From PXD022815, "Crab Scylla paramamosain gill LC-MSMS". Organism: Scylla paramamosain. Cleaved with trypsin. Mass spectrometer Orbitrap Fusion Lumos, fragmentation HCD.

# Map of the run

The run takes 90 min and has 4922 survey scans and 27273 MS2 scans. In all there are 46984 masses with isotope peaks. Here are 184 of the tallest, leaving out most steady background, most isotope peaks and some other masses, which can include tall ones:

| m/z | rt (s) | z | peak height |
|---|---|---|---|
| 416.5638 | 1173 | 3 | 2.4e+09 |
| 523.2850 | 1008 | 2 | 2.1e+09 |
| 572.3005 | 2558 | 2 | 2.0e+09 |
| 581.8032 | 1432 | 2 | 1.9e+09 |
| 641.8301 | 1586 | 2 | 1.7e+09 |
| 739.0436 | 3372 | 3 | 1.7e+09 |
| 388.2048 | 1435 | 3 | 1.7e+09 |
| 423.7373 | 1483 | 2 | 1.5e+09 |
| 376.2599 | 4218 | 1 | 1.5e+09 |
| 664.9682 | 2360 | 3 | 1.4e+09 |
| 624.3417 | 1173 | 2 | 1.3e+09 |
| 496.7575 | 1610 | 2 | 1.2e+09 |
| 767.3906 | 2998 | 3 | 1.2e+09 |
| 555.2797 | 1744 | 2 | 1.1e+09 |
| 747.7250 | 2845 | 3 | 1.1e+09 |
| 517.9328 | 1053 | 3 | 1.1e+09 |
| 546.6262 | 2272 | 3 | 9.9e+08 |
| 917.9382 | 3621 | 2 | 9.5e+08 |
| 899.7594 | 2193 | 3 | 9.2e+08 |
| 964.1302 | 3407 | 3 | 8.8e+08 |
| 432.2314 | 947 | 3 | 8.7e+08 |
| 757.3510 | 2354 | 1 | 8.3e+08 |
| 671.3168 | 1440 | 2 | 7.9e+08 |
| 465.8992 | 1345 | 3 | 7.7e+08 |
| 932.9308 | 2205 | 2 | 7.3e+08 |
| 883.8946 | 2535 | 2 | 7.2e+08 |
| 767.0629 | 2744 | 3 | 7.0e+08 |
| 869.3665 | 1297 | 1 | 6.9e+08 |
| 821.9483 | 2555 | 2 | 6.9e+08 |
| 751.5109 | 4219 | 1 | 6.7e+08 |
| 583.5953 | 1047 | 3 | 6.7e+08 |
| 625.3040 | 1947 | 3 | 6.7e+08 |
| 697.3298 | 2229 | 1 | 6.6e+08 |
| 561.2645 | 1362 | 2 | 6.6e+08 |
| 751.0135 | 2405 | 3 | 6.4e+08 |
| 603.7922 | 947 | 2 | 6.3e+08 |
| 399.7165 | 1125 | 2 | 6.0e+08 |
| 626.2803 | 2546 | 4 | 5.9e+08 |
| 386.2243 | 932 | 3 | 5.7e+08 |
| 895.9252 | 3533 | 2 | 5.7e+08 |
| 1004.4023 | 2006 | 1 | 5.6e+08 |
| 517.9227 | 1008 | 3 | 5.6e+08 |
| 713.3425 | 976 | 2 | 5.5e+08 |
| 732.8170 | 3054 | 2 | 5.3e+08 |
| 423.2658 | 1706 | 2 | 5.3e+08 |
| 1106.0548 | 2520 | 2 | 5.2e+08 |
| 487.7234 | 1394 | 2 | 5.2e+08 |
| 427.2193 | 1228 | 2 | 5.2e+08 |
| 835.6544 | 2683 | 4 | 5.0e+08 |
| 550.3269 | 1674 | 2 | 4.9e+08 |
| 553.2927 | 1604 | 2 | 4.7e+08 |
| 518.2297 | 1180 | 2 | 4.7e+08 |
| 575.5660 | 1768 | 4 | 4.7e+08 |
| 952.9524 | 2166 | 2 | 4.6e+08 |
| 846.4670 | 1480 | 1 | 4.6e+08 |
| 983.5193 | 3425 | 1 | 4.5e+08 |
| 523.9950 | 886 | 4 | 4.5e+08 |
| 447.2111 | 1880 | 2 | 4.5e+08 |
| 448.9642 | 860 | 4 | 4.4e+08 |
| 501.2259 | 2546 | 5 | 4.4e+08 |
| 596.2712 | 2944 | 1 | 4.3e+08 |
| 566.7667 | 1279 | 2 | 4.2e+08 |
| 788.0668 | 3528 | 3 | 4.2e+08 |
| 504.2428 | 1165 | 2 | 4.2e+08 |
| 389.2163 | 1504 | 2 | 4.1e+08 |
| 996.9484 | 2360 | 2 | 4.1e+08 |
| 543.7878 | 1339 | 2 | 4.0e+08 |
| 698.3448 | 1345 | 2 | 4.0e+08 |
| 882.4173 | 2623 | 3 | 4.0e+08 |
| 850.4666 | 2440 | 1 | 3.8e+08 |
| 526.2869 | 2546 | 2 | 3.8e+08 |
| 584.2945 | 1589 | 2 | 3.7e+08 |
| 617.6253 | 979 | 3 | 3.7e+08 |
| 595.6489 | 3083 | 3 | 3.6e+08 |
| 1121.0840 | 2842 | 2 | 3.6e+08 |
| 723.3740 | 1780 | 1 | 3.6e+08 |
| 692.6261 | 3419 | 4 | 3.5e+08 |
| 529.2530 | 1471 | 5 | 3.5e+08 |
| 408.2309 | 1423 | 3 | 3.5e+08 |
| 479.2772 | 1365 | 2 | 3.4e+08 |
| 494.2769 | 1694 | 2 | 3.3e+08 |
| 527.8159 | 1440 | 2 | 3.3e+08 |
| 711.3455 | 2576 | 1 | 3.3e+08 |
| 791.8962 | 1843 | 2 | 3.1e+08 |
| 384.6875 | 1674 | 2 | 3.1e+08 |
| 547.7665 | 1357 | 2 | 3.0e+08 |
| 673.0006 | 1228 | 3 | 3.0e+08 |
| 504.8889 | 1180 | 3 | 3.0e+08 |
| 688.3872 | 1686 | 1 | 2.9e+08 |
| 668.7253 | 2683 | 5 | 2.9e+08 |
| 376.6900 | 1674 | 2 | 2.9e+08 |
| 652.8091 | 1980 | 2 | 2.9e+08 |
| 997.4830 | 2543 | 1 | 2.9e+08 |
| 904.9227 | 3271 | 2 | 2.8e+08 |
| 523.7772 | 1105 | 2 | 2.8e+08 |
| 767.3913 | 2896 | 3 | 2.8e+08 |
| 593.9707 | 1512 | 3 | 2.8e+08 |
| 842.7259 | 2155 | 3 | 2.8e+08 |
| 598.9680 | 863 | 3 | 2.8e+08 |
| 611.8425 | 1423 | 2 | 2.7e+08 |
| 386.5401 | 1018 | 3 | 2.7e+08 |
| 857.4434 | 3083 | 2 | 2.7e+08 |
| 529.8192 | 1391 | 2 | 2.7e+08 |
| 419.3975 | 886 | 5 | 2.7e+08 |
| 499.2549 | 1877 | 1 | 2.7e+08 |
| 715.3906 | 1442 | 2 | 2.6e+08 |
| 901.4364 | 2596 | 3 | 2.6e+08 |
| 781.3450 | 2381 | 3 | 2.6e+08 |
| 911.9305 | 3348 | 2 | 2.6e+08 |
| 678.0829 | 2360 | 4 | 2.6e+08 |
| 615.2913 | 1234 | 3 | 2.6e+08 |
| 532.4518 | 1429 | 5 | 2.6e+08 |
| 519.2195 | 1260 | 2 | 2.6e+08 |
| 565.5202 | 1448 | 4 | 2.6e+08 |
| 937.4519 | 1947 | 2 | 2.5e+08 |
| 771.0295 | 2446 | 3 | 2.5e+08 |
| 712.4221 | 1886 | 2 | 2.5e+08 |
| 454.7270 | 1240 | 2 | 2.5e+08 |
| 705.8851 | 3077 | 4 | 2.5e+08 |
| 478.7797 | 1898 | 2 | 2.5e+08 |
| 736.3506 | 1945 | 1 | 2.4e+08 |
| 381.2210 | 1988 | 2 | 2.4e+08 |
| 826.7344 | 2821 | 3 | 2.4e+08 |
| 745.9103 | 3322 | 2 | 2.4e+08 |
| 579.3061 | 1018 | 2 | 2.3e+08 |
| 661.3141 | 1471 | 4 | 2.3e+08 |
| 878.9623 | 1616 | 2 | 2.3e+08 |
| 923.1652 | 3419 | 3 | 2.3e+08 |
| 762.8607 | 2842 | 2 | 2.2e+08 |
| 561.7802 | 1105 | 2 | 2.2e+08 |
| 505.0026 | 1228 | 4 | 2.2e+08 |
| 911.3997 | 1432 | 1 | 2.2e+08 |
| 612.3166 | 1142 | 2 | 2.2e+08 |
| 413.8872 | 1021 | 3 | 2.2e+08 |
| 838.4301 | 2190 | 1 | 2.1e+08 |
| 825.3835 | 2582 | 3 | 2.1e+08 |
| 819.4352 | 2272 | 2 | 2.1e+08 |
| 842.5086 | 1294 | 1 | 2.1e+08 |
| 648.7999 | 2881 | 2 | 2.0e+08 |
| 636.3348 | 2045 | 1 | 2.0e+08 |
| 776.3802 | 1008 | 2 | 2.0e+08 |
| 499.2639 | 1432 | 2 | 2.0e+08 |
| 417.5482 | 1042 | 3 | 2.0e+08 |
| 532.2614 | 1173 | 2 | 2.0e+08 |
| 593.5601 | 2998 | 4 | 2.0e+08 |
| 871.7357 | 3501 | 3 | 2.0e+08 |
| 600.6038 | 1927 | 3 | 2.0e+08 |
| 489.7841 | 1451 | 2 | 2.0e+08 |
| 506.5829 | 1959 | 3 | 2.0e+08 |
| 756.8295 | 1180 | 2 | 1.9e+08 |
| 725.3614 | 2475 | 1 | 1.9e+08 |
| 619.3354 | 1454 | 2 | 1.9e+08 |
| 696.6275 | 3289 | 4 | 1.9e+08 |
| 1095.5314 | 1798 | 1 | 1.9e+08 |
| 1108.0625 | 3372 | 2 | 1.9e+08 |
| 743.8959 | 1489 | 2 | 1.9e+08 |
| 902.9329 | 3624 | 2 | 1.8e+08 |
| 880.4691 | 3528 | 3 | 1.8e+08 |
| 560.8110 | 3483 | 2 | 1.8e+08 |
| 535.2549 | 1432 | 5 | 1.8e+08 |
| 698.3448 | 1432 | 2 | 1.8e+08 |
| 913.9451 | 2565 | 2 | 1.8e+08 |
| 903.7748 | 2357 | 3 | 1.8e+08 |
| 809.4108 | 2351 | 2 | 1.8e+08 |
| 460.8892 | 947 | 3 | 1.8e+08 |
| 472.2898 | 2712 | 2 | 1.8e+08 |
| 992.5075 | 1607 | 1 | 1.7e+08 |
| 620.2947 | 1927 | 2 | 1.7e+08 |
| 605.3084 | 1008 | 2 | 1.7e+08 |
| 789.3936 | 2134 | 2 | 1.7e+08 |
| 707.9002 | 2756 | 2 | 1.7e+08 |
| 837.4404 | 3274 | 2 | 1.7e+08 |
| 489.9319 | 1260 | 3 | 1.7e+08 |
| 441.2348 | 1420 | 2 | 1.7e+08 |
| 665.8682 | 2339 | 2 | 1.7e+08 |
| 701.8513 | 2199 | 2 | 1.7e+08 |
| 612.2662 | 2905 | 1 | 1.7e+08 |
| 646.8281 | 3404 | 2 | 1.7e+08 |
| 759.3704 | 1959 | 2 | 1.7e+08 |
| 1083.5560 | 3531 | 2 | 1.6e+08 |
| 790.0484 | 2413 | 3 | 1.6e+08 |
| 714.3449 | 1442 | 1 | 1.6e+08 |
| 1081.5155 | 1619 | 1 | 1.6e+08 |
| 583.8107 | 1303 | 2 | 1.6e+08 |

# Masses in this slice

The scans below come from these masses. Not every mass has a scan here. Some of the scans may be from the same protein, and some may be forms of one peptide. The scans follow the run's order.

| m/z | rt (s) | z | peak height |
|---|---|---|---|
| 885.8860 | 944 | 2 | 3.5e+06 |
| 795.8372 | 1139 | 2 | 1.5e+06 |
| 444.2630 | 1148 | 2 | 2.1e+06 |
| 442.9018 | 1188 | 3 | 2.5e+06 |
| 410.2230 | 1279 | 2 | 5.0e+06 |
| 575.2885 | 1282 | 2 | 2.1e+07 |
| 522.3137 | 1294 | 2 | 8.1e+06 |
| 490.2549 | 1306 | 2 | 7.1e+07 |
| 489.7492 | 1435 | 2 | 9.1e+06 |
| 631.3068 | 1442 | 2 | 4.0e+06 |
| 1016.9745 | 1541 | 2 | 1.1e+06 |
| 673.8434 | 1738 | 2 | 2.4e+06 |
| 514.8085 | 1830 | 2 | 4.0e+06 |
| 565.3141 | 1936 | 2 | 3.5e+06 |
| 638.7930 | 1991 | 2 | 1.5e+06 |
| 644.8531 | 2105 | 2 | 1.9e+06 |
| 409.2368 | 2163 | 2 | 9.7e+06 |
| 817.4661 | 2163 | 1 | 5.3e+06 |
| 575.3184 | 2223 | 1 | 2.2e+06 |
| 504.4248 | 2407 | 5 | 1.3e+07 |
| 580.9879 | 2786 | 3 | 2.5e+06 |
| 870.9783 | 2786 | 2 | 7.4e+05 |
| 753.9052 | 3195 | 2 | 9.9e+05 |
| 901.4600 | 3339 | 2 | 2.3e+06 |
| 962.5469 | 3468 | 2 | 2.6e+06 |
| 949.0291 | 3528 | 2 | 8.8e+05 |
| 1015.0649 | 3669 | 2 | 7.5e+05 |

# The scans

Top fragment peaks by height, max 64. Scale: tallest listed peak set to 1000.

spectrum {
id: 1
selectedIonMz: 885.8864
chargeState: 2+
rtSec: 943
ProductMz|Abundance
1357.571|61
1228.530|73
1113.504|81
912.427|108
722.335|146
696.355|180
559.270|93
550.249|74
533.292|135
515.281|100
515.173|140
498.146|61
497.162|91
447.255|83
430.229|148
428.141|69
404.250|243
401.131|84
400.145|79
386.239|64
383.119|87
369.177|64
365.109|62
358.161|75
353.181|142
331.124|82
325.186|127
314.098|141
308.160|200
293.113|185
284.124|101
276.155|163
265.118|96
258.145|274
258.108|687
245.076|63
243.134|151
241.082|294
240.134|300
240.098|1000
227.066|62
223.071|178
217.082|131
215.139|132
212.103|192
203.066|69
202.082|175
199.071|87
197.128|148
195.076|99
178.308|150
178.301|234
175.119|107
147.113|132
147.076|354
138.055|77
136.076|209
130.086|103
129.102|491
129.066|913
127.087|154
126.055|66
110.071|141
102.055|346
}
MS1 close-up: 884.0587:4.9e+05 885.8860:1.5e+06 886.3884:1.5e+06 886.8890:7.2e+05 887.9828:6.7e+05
Peptide candidates: unidentified

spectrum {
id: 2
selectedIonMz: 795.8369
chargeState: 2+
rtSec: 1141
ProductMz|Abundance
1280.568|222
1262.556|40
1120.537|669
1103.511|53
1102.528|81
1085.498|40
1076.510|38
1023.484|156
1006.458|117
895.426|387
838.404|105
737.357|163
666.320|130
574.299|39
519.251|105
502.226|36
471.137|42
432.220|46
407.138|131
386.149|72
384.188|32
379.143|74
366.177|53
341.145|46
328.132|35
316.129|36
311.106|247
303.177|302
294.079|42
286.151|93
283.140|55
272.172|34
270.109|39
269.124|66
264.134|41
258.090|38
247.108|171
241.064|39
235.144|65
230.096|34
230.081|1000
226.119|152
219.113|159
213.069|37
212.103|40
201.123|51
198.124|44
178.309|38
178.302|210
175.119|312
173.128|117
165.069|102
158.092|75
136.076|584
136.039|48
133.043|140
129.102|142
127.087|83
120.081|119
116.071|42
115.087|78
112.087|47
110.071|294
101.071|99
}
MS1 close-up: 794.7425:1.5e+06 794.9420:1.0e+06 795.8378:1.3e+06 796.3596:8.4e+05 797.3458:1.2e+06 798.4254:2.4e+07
Peptide candidates:
- YM[Oxidation]C[Carbamidomethyl]PQGTAFSEQR: 0.99
Fragment matches:
101.071 imm. Q
112.087 imm. R-NH3
120.081 imm. F
133.043 imm. C(cam)
136.076 imm. Y
158.092 y1-NH3
175.119 y1
198.124 internal PQ-CO
219.113 internal AF
226.119 internal PQ
230.096 internal C[Carbamidomethyl]P-CO
247.108 b2-CH4SO
258.090 internal C[Carbamidomethyl]P
283.140 internal PQG
286.151 y2-NH3
303.177 y2
311.106 b2
384.188 internal PQGT
386.149 internal C[Carbamidomethyl]PQ
407.138 b3-CH4SO
432.220 y3
471.137 b3
502.226 y4-NH3
519.251 y4
666.320 y5
737.357 y6
838.404 y7
895.426 y8
1006.458 y9-NH3
1023.484 y9
1102.528 y10-H2O
1103.511 y10-NH3
1120.537 y10
1262.556 y11-H2O
1280.568 y11

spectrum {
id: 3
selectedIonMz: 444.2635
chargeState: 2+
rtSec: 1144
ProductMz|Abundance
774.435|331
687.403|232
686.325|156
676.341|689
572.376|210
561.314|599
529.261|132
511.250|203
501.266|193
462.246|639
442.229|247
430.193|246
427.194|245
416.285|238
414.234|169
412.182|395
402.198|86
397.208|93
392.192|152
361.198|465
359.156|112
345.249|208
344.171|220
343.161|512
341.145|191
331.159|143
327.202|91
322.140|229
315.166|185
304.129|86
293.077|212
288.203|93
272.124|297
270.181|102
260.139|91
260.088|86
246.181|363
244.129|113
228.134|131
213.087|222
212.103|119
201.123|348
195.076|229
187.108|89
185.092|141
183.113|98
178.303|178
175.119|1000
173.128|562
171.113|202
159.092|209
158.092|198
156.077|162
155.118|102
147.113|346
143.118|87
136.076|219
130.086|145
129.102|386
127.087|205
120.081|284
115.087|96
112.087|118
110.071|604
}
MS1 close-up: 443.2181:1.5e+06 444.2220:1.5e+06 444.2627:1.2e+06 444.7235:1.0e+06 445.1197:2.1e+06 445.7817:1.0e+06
Peptide candidates:
- LSN[Deamidated]GVAVVK: 0.99
Fragment matches:
129.102 y1-H2O
130.086 y1-NH3
147.113 y1
173.128 a2
183.113 b2-H2O
201.123 b2
246.181 y2
345.249 y3
416.285 y4
572.376 y6
687.403 y7
774.435 y8

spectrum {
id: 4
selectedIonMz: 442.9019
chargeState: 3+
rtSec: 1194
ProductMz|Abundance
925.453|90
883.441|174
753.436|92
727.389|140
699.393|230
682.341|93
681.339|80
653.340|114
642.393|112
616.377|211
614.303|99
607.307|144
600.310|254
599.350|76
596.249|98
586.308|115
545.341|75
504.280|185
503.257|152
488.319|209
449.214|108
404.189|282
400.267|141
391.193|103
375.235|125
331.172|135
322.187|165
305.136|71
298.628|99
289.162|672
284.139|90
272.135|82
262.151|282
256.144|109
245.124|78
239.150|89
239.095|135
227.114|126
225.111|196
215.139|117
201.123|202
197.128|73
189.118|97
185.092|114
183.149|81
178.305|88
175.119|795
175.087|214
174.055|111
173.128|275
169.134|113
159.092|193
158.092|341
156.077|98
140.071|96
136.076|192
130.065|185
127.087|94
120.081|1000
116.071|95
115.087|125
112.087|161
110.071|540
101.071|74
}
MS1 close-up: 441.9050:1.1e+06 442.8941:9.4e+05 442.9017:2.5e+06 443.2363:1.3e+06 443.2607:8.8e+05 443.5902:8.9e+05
Peptide candidates:
- LSSRPWPVDGGR: 0.99
Fragment matches:
112.087 imm. R-NH3
158.092 y1-NH3
159.092 imm. W
173.128 a2
175.119 y1
201.123 b2
262.151 b5-H2O++
272.135 y3-NH3
289.162 y3
331.172 internal SSR
404.189 y4
503.257 y5
600.310 y6
607.307 y11++
699.393 a6
727.389 b6
883.441 y8

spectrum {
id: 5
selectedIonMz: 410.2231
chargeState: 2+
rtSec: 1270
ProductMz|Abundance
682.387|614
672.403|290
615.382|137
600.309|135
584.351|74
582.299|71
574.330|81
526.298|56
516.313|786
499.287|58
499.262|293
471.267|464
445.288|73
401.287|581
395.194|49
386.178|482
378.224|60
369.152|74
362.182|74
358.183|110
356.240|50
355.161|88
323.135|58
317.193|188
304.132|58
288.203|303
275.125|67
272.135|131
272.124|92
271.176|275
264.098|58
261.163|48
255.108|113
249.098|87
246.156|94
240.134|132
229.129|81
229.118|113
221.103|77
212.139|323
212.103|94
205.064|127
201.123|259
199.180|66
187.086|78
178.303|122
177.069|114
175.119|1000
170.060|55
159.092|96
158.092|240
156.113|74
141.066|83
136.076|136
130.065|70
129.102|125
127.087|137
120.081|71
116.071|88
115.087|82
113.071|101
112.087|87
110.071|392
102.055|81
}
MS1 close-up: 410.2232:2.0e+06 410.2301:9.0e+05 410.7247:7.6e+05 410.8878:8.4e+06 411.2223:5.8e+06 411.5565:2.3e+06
Peptide candidates:
- M[Oxidation]GVDIIR: 0.99
Fragment matches:
112.087 imm. R-NH3
141.066 b2-CH4SO
158.092 y1-NH3
175.119 y1
177.069 a2
205.064 b2
240.134 b3-CH4SO
271.176 y2-NH3
272.124 internal GVD
288.203 y2
304.132 b3
355.161 b4-CH4SO
378.224 parent-CH4SO++
401.287 y3
499.287 y4-NH3
516.313 y4
615.382 y5
672.403 y6

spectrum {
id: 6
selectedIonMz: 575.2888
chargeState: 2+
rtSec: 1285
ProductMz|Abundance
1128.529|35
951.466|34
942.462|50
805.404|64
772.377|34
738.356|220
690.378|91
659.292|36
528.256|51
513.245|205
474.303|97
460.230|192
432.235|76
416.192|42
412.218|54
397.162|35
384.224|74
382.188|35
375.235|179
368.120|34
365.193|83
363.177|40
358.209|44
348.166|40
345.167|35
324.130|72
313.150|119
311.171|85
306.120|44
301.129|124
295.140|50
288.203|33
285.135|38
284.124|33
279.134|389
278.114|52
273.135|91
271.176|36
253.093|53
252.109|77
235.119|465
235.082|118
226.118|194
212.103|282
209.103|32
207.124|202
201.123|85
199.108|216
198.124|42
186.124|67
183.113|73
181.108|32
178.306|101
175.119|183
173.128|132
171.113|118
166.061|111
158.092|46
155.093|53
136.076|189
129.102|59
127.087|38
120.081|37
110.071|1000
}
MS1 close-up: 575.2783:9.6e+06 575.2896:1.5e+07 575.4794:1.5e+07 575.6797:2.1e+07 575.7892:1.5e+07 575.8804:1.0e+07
Peptide candidates:
- TPNVPQPHPY: 0.99
Fragment matches:
110.071 imm. H
136.076 imm. Y
171.113 a2
199.108 b2
279.134 y2
295.140 b3-H2O
311.171 internal PNV
313.150 b3
363.177 internal QPH
384.224 a4
412.218 b4
416.192 y3
460.230 internal PQPH
513.245 y4
738.356 y6
951.466 y8

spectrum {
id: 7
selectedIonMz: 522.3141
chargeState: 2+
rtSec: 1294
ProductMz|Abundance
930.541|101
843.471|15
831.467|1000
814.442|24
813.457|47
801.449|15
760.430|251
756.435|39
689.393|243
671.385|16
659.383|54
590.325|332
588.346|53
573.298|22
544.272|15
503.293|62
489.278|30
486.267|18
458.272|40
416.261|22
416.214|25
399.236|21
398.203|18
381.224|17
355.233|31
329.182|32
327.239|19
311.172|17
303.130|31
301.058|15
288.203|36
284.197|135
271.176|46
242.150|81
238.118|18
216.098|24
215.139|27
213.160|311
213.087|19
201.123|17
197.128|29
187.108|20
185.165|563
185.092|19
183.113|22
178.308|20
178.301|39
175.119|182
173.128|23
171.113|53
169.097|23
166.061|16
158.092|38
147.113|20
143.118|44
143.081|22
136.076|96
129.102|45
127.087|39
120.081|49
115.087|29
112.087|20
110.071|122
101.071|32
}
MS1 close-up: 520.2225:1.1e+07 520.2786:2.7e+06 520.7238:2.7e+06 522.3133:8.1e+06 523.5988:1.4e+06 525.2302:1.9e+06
Peptide candidates:
- IVAAVSSQLR: 0.99
Fragment matches:
101.071 imm. Q
112.087 imm. R-NH3
115.087 internal AA-CO
143.081 internal AA
143.118 internal VA-CO
158.092 y1-NH3
169.097 internal VS-H2O
171.113 internal VA
175.119 y1
185.165 a2
187.108 internal VS
213.160 b2
216.098 internal SQ
242.150 internal QL
271.176 y2-NH3
284.197 b3
288.203 y2
303.130 internal SSQ
311.172 internal SQL-H2O
327.239 a4
329.182 internal SQL
355.233 b4
399.236 y3-NH3
416.214 internal SSQL
416.261 y3
486.267 y4-NH3
503.293 y4
573.298 y5-NH3
590.325 y5
671.385 y6-H2O
689.393 y6
760.430 y7
813.457 y8-H2O
814.442 y8-NH3
831.467 y8
930.541 y9

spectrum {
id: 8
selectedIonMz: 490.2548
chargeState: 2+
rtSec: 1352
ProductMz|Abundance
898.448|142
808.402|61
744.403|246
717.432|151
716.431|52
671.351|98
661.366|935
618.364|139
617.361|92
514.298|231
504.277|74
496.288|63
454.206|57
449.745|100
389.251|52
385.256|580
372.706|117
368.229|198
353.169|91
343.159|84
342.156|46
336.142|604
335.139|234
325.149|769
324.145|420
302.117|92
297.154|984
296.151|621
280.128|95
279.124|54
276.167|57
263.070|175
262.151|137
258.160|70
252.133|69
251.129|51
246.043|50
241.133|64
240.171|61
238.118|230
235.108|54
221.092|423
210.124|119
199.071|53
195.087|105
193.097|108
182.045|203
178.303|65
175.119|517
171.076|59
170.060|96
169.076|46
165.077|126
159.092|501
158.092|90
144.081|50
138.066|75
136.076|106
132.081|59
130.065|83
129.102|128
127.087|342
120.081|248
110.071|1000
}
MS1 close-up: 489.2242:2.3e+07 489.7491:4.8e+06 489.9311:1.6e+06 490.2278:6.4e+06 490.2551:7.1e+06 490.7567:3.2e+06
Peptide candidates:
- DM[Oxidation]VLTDIR with an M+1 precursor: 0.50
Fragment matches:
158.092 y1-NH3
175.119 y1
199.071 b2-CH4SO
263.070 b2
504.277 y4
617.361 y5
618.364 y5 isotope
716.431 y6
717.432 y6 isotope

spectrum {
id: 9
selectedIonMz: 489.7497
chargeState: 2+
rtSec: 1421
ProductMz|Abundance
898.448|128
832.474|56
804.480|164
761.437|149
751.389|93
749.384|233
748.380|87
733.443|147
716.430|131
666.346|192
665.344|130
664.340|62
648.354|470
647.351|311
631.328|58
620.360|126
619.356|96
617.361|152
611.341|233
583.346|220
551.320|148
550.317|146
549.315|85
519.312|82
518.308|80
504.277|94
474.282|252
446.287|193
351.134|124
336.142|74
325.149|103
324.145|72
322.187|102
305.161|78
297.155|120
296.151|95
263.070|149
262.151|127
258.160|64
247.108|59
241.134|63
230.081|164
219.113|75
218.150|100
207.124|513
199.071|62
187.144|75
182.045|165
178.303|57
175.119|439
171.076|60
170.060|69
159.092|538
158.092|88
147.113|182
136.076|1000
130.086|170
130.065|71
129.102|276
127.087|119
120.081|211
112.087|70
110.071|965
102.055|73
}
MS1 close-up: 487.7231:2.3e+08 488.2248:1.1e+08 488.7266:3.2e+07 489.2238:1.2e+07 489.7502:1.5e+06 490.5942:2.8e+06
Peptide candidates:
- DM[Oxidation]VLTDIR: 0.75
Fragment matches:
112.087 imm. R-NH3
158.092 y1-NH3
175.119 y1
199.071 b2-CH4SO
263.070 b2
504.277 y4
617.361 y5
716.430 y6

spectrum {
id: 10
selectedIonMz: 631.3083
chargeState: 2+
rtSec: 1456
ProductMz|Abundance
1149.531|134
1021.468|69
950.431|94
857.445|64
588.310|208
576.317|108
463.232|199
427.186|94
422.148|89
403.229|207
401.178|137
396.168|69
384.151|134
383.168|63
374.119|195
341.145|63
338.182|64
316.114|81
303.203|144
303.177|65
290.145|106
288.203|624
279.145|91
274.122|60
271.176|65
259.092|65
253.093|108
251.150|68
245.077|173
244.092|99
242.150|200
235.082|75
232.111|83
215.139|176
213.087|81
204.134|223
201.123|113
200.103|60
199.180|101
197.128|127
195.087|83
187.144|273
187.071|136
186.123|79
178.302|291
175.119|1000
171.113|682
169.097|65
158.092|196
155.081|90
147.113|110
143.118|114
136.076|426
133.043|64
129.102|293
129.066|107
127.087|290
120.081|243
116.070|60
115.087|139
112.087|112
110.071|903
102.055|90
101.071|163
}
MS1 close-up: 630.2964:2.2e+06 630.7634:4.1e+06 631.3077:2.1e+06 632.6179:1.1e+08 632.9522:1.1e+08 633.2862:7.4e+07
Peptide candidates:
- IGAADEELC[Carbamidomethyl]VGK: 0.98
Fragment matches:
102.055 imm. E
129.102 y1-H2O
133.043 imm. C(cam)
143.118 a2
147.113 y1
171.113 b2
186.123 y2-H2O
204.134 y2
242.150 b3
303.203 y3
463.232 y4
576.317 y5

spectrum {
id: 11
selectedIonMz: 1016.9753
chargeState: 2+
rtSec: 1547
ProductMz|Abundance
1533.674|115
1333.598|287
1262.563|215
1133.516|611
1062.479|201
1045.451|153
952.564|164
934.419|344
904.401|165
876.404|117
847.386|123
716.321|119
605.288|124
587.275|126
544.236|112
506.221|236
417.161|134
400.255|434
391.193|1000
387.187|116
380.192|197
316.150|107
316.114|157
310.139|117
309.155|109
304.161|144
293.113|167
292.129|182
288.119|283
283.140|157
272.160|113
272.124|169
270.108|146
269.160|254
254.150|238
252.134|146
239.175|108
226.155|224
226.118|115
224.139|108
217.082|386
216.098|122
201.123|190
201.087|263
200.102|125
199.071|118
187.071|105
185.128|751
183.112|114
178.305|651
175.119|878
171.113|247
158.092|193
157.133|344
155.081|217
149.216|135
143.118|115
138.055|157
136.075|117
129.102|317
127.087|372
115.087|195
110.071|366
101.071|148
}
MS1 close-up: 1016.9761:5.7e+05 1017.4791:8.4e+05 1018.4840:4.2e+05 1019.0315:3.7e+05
Peptide candidates:
- IAVTDAEAEAQSNQVDSER: 0.99
Fragment matches:
101.071 imm. Q
143.118 internal AV-CO
157.133 a2
158.092 y1-NH3
171.113 internal AV
175.119 y1
183.112 internal VT-H2O
185.128 b2
187.071 internal DA
199.071 internal TD-H2O
200.102 internal AQ
201.087 internal AE
201.123 internal VT
216.098 internal QS
217.082 internal TD
254.150 internal AVT-H2O
270.108 internal TDA-H2O
272.124 internal AEA
272.160 internal AVT
288.119 internal TDA
304.161 y2
316.114 internal DAE
316.150 internal VTD
387.187 internal AVTD
391.193 y3
417.161 internal TDAE
506.221 y4
587.275 y5-H2O
605.288 y5
716.321 y6-NH3
847.386 y7
934.419 y8
1045.451 y9-NH3
1062.479 y9
1133.516 y10
1262.563 y11
1333.598 y12
1533.674 y14

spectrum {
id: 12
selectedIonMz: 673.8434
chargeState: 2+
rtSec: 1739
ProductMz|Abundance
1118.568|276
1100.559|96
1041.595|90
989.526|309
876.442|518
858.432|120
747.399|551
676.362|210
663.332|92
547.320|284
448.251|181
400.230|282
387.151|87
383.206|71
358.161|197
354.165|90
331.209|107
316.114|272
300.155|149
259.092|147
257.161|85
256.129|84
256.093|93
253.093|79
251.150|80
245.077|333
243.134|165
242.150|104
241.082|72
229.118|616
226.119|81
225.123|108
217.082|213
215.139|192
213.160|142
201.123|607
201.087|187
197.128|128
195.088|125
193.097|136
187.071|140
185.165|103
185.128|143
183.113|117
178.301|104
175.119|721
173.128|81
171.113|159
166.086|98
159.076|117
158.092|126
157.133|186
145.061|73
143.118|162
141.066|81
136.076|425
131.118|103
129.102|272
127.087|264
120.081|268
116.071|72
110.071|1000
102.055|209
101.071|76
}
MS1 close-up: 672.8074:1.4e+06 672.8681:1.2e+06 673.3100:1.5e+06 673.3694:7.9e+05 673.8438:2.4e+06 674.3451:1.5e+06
Peptide candidates:
- VEELEAEVSSVR: 0.99
Fragment matches:
102.055 imm. E
158.092 y1-NH3
175.119 y1
201.123 a2
229.118 b2
257.161 y2-NH3
300.155 internal AEV
358.161 b3
448.251 y4
547.320 y5
676.362 y6
747.399 y7
858.432 y8-H2O
876.442 y8
989.526 y9
1100.559 y10-H2O
1118.568 y10

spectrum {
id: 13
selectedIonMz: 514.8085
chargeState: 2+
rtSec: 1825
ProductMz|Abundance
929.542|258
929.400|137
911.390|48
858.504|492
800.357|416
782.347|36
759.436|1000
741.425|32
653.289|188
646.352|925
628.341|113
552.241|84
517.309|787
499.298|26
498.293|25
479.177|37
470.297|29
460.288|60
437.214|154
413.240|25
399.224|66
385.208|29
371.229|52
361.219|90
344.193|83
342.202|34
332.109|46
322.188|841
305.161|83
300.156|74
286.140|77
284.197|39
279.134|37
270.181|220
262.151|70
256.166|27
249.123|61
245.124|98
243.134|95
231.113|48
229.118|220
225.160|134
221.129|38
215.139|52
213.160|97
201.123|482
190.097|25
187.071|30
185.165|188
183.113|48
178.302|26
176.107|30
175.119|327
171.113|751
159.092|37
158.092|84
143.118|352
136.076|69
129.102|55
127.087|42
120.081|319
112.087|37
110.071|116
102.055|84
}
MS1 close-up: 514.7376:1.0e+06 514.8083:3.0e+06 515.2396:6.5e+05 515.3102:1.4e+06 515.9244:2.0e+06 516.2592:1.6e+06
Peptide candidates:
- VAVLEGVVSR: 0.99
Fragment matches:
102.055 imm. E
112.087 imm. R-NH3
143.118 a2
158.092 y1-NH3
171.113 b2
175.119 y1
185.165 internal VL-CO
187.071 internal EG
213.160 internal VL
215.139 internal LE-CO
243.134 internal LE
245.124 y2-NH3
256.166 internal GVV
262.151 y2
270.181 b3
284.197 internal AVL
286.140 internal EGV
300.156 internal LEG
342.202 internal VLE
344.193 y3-NH3
361.219 y3
385.208 internal EGVV
399.224 internal VLEG
413.240 internal AVLE
460.288 y4
499.298 y5-H2O
517.309 y5
628.341 y6-H2O
646.352 y6
741.425 y7-H2O
759.436 y7
858.504 y8
929.542 y9

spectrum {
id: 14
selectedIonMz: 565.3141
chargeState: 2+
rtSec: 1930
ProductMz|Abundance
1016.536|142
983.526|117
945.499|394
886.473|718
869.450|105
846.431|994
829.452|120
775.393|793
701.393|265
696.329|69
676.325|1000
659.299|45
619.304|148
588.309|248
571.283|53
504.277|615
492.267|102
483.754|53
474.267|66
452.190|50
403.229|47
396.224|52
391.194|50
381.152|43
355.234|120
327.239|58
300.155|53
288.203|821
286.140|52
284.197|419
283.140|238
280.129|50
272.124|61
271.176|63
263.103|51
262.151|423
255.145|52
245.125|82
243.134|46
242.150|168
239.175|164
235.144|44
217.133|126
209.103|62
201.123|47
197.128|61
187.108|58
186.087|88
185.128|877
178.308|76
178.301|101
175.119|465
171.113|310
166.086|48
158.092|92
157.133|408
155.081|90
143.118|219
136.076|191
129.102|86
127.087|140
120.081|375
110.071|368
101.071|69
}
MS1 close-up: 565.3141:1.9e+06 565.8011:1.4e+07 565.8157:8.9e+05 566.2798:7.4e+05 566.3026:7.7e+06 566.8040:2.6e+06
Peptide candidates:
- LAVENSDLLR: 0.75
Fragment matches:
157.133 a2
158.092 y1-NH3
175.119 y1
185.128 b2
271.176 y2-NH3
284.197 b3
288.203 y2
300.155 internal AVE
846.431 y7
945.499 y8
1016.536 y9
Probable second peptide in the scan: FPGQLNADLR [z=2] - y3 403.229, y4 474.267, y5 588.309, y6 701.393, y7 829.452, y8 886.473, y9 983.526

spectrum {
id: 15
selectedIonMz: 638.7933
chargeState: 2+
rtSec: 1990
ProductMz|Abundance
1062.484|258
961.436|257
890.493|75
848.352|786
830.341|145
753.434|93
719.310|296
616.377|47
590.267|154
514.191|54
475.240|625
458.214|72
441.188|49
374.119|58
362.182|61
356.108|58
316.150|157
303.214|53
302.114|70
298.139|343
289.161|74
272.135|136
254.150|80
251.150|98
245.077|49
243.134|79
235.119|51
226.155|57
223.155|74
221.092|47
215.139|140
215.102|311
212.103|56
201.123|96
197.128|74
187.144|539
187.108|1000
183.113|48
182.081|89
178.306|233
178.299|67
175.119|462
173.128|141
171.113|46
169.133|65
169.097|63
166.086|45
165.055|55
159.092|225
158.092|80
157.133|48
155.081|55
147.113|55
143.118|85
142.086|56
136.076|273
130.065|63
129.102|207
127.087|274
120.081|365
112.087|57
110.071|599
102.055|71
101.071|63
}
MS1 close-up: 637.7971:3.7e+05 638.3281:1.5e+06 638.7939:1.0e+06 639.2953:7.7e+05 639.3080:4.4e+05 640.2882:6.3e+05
Peptide candidates:
- DVTIEEDWNR: 0.99
Fragment matches:
102.055 imm. E
112.087 imm. R-NH3
158.092 y1-NH3
159.092 imm. W
173.128 internal VT-CO
175.119 y1
183.113 internal VT-H2O
187.108 a2
187.144 internal TI-CO
197.128 internal TI-H2O
201.123 internal VT
215.102 b2
215.139 internal TI
243.134 internal IE
245.077 internal ED
272.135 y2-NH3
289.161 y2
298.139 b3-H2O
302.114 internal DW
316.150 b3
356.108 internal EED-H2O
374.119 internal EED
458.214 y3-NH3
475.240 y3
590.267 y4
719.310 y5
830.341 y6-H2O
848.352 y6
961.436 y7
1062.484 y8

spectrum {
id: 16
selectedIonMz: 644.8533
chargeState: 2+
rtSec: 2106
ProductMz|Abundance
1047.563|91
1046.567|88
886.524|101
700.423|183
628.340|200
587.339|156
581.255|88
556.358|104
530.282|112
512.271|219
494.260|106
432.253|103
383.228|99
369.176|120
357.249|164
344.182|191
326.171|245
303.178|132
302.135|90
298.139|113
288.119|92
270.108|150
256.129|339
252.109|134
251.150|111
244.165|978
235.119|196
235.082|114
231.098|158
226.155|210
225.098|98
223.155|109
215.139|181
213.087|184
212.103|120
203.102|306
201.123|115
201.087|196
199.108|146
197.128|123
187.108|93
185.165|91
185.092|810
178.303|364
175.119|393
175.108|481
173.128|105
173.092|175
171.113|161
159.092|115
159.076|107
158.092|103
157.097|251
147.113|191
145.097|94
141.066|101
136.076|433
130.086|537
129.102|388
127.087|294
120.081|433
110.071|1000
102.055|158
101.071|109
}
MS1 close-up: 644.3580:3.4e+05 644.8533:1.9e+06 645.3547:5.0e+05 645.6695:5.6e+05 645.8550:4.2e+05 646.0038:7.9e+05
Peptide candidates:
- TTAESVITEIPK: 0.99
Fragment matches:
102.055 imm. E
129.102 y1-H2O
130.086 y1-NH3
147.113 y1
175.108 a2
185.092 b2-H2O
203.102 b2
226.155 y2-H2O
244.165 y2
256.129 b3-H2O
270.108 internal AES-H2O
288.119 internal AES
302.135 internal TAE
326.171 internal ITE-H2O
344.182 internal ITE
357.249 y3
587.339 y5
700.423 y6
886.524 y8

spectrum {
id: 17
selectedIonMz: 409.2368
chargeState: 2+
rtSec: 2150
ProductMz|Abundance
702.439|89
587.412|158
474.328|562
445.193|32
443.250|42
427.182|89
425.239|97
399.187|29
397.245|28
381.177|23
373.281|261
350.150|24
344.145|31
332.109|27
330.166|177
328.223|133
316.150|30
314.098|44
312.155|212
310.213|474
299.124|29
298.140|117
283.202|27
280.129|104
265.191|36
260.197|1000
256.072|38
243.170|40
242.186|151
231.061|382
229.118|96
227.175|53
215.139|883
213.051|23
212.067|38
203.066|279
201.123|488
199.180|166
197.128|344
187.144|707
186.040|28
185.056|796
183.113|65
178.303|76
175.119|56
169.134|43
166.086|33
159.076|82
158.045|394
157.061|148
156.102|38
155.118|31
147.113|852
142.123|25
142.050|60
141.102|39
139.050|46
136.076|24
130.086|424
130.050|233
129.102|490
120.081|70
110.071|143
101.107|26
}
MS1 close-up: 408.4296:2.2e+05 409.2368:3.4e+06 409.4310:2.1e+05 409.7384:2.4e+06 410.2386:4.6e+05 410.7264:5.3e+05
Peptide candidates:
- DDTLLLK: 0.90
Fragment matches:
101.107 imm. K
129.102 y1-H2O
130.086 y1-NH3
147.113 y1
203.066 a2
213.051 b2-H2O
231.061 b2
242.186 y2-H2O
243.170 y2-NH3
260.197 y2
310.213 internal TLL-H2O
312.155 internal DTL-H2O
314.098 b3-H2O
328.223 internal TLL
330.166 internal DTL
332.109 b3
373.281 y3
427.182 b4-H2O
443.250 internal DTLL
445.193 b4
587.412 y5
702.439 y6

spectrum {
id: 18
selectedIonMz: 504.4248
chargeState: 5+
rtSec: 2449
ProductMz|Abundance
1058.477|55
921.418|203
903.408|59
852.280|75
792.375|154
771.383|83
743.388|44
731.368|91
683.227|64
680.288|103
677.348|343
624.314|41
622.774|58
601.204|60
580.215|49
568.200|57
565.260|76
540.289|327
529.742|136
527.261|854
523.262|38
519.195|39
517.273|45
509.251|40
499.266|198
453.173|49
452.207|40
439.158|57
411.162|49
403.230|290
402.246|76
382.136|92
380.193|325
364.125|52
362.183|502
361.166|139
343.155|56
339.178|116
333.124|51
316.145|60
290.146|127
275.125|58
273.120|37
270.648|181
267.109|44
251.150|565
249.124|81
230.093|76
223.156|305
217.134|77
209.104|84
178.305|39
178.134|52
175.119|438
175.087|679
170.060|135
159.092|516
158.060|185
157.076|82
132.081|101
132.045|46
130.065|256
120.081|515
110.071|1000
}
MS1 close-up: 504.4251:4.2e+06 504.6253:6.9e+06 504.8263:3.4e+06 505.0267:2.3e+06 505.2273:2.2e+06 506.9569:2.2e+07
Peptide candidates: not identified

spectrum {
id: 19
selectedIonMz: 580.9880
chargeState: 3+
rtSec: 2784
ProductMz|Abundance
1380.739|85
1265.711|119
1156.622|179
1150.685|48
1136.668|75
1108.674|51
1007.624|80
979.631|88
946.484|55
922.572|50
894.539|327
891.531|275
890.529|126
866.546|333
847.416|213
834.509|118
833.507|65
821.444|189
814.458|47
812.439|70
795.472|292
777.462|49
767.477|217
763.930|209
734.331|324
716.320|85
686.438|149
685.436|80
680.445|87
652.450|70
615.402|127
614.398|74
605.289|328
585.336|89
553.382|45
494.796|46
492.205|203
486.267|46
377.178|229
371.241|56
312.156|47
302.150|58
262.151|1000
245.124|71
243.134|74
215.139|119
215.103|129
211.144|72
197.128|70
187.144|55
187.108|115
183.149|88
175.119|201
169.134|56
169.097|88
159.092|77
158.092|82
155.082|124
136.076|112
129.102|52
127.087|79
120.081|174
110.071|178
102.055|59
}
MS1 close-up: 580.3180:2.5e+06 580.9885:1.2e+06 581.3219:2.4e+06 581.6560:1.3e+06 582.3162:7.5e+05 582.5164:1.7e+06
Peptide candidates:
- VDTIRPLVLELDDSR: 0.99
Fragment matches:
102.055 imm. E
158.092 y1-NH3
175.119 y1
183.149 internal PL-CO
187.108 a2
187.144 internal TI-CO
197.128 internal TI-H2O
211.144 internal PL
215.103 b2
215.139 internal TI
243.134 internal LE
245.124 y2-NH3
262.151 y2
371.241 internal TIR
377.178 y3
486.267 internal DTIR
492.205 y4
585.336 b5
605.289 y5
716.320 y6-H2O
734.331 y6
763.930 y13++
767.477 a7
777.462 b7-H2O
795.472 b7
812.439 y14-H2O++
821.444 y14++
847.416 y7
866.546 a8
894.539 b8
946.484 y8
979.631 a9
1007.624 b9
1108.674 a10
1136.668 b10
1156.622 y10

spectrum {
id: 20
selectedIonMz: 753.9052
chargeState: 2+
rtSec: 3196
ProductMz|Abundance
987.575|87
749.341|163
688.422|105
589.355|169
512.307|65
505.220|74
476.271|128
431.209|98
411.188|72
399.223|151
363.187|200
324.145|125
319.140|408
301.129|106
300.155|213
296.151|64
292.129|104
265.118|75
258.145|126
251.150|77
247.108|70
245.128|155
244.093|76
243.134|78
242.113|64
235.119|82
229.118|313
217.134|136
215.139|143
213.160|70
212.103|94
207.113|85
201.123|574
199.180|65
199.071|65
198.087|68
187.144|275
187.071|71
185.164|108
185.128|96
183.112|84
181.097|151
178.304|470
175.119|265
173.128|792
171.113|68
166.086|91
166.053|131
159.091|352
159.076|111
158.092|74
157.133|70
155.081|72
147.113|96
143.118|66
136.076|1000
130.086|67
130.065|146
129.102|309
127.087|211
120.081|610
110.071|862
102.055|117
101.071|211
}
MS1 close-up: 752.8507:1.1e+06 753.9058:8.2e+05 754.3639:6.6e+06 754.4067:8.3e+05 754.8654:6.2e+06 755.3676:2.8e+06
Peptide candidates:
- VEYQDALVLLSEK: 0.99
Fragment matches:
101.071 imm. Q
102.055 imm. E
129.102 y1-H2O
130.086 y1-NH3
136.076 imm. Y
147.113 y1
201.123 a2
229.118 b2
258.145 y2-H2O
300.155 internal DAL
363.187 y3
399.223 internal DALV
476.271 y4
589.355 y5
688.422 y6
987.575 y9

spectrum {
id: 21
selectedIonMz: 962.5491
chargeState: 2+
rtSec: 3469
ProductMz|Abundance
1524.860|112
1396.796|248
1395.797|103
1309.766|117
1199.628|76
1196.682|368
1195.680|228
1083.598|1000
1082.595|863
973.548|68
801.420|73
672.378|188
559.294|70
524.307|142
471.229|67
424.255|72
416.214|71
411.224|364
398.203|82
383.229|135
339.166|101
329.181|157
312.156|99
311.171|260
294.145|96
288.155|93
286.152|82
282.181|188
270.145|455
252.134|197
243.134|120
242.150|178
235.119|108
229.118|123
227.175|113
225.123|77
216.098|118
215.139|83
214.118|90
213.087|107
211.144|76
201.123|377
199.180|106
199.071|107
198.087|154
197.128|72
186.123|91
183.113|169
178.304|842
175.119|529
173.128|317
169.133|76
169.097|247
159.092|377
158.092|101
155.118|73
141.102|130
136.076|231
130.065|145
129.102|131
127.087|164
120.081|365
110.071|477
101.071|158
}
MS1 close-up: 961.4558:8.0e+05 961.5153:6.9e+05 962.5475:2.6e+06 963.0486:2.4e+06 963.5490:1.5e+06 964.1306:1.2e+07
Peptide candidates:
- ISSIQSIIPALEIANAQR: 0.99
Fragment matches:
101.071 imm. Q
158.092 y1-NH3
173.128 a2
175.119 y1
183.113 b2-H2O
201.123 b2
270.145 b3-H2O
282.181 internal IPA
286.152 y2-NH3
288.155 b3
311.171 internal SIQ-H2O
329.181 internal SIQ
383.229 b4-H2O
411.224 internal PALE
416.214 internal SSIQ
471.229 y4-NH3
524.307 internal PALEI
559.294 y5
672.378 y6
801.420 y7
1082.595 y10
1083.598 y10 isotope
1195.680 y11
1395.797 y13

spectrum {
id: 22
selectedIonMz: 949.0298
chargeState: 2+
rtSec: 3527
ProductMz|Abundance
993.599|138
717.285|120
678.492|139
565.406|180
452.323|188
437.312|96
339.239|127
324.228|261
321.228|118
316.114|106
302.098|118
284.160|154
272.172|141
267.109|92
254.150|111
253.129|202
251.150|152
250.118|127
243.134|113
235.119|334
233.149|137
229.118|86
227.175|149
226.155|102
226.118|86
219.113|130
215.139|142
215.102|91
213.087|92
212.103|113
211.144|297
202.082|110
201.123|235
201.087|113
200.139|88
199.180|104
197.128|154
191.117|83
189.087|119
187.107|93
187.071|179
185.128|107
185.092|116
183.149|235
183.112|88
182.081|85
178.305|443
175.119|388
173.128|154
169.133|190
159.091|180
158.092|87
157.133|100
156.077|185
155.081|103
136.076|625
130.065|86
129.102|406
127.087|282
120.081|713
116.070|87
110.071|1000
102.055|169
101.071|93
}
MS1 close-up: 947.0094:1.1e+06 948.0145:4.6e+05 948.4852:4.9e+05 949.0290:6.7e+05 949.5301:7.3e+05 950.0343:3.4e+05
Peptide candidates:
- KPLLIIAEDVDGEALSTL: 0.90
Fragment matches:
102.055 imm. E
215.139 y2-H2O
226.155 b2
233.149 y2
321.228 b3-H2O
339.239 b3
452.323 b4
565.406 b5
678.492 b6
993.599 b9

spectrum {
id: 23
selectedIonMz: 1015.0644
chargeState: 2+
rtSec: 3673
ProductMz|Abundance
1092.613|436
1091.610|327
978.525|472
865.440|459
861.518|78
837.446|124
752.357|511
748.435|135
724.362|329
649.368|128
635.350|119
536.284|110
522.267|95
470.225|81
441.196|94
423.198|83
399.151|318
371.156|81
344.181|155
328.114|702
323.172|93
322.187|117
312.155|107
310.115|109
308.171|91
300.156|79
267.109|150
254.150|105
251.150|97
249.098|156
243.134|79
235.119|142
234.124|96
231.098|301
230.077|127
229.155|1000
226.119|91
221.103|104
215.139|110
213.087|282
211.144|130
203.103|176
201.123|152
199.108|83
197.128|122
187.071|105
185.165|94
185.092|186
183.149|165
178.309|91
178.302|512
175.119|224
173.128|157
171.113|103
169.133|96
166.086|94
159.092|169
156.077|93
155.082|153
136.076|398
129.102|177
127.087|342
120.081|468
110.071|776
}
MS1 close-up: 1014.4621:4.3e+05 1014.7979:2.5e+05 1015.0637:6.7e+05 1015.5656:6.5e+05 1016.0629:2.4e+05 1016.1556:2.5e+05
Peptide candidates:
- TELVDGHILLPDDAVLVPL: 0.90
Fragment matches:
110.071 imm. H
203.103 a2
211.144 y2-H2O
213.087 b2-H2O
229.155 y2
231.098 b2
308.171 internal GHI
310.115 internal DGH
328.114 internal PDD
344.181 b3
399.151 internal PDDA
423.198 internal DGHI
441.196 internal LPDD
724.362 a7
752.357 b7
837.446 a8
865.440 b8
978.525 b9
1091.610 b10
1092.613 b10 isotope

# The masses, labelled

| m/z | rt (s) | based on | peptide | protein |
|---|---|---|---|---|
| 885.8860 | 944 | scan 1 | unassigned | - |
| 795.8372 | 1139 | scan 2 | YM[Oxidation]C[Carbamidomethyl]PQGTAFSEQR | Chitin-binding type-2 domain-containing protein (A0AAW0SNE3) |
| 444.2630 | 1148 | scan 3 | LSN[Deamidated]GVAVVK | Heat shock protein 60 (A0AAW0UB63) |
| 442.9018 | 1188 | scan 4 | LSSRPWPVDGGR | Lethal giant larvae homologue 2 domain-containing protein (A0AAW0SUN9) |
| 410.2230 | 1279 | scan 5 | M[Oxidation]GVDIIR | Heat shock protein 60 (A0AAW0UB63) |
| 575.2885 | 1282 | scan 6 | TPNVPQPHPY | Chitin-binding type-2 domain-containing protein (A0AAW0SNE3) |
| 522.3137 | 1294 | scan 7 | IVAAVSSQLR | Chitin-binding type-2 domain-containing protein (A0AAW0SNE3) |
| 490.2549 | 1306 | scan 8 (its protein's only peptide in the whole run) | DM[Oxidation]VLTDIR with an M+1 precursor (only a guess) | Calponin-homology (CH) domain-containing protein (A0AAW0UDU3), if the peptide is right (rests on one peptide) |
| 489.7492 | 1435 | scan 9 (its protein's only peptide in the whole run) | DM[Oxidation]VLTDIR (uncertain) | Calponin-homology (CH) domain-containing protein (A0AAW0UDU3), if the peptide is right (rests on one peptide) |
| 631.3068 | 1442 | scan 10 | IGAADEELC[Carbamidomethyl]VGK | Chitin-binding type-2 domain-containing protein (A0AAW0SNE3) |
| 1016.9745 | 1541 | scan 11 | IAVTDAEAEAQSNQVDSER | Ubiquitin-activating enzyme E1 C-terminal domain-containing protein (A0AAW0UCH6) |
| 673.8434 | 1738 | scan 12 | VEELEAEVSSVR | Uncharacterized protein (A0AAW0SH12) |
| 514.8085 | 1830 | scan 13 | VAVLEGVVSR | Uncharacterized protein (A0AAW0SH12) |
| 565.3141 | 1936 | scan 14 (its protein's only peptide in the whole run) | LAVENSDLLR (uncertain) | Myosin heavy chain (A0AAW0T307), if the peptide is right (rests on one peptide) |
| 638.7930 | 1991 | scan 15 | DVTIEEDWNR | beta-mannosidase (A0AAW0UAF3) |
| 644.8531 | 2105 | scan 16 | TTAESVITEIPK | Heat shock protein 60 (A0AAW0UB63) |
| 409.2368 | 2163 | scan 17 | DDTLLLK | Heat shock protein 60 (A0AAW0UB63) |
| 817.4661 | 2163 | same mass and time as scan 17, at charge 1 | DDTLLLK | Heat shock protein 60 (A0AAW0UB63) |
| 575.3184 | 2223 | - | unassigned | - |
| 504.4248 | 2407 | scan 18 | unassigned | - |
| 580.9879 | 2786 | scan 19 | VDTIRPLVLELDDSR | beta-mannosidase (A0AAW0UAF3) |
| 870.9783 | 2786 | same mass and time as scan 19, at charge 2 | VDTIRPLVLELDDSR | beta-mannosidase (A0AAW0UAF3) |
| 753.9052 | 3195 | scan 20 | VEYQDALVLLSEK | Heat shock protein 60 (A0AAW0UB63) |
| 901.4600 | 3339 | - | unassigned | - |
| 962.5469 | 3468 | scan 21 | ISSIQSIIPALEIANAQR | Heat shock protein 60 (A0AAW0UB63) |
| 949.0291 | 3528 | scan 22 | KPLLIIAEDVDGEALSTL | Heat shock protein 60 (A0AAW0UB63) |
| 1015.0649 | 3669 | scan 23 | TELVDGHILLPDDAVLVPL | Chitin-binding type-2 domain-containing protein (A0AAW0SNE3) |

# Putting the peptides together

- Scans 2, 6, 7, 10 and 23: 5 peptides of Chitin-binding type-2 domain-containing protein (O3P69_009810, A0AAW0SNE3). These scans cover residues 258-270, 275-315 and 334-343 of its 361 residues.
- Scans 3, 5, 16, 17, 20, 21 and 22: 7 peptides of Heat shock protein 60 (O3P69_005187, A0AAW0UB63). These scans cover residues 289-301, 303-338, 405-411, 449-457, 515-521 and 592-603 of its 629 residues.
- Scans 12 and 13: 2 peptides of Uncharacterized protein (O3P69_011839, A0AAW0SH12). These scans cover residues 94-105 and 157-166 of its 356 residues.
- Scans 15 and 19: 2 peptides of beta-mannosidase (O3P69_005403, A0AAW0UAF3). These scans cover residues 528-542 and 610-619 of its 962 residues.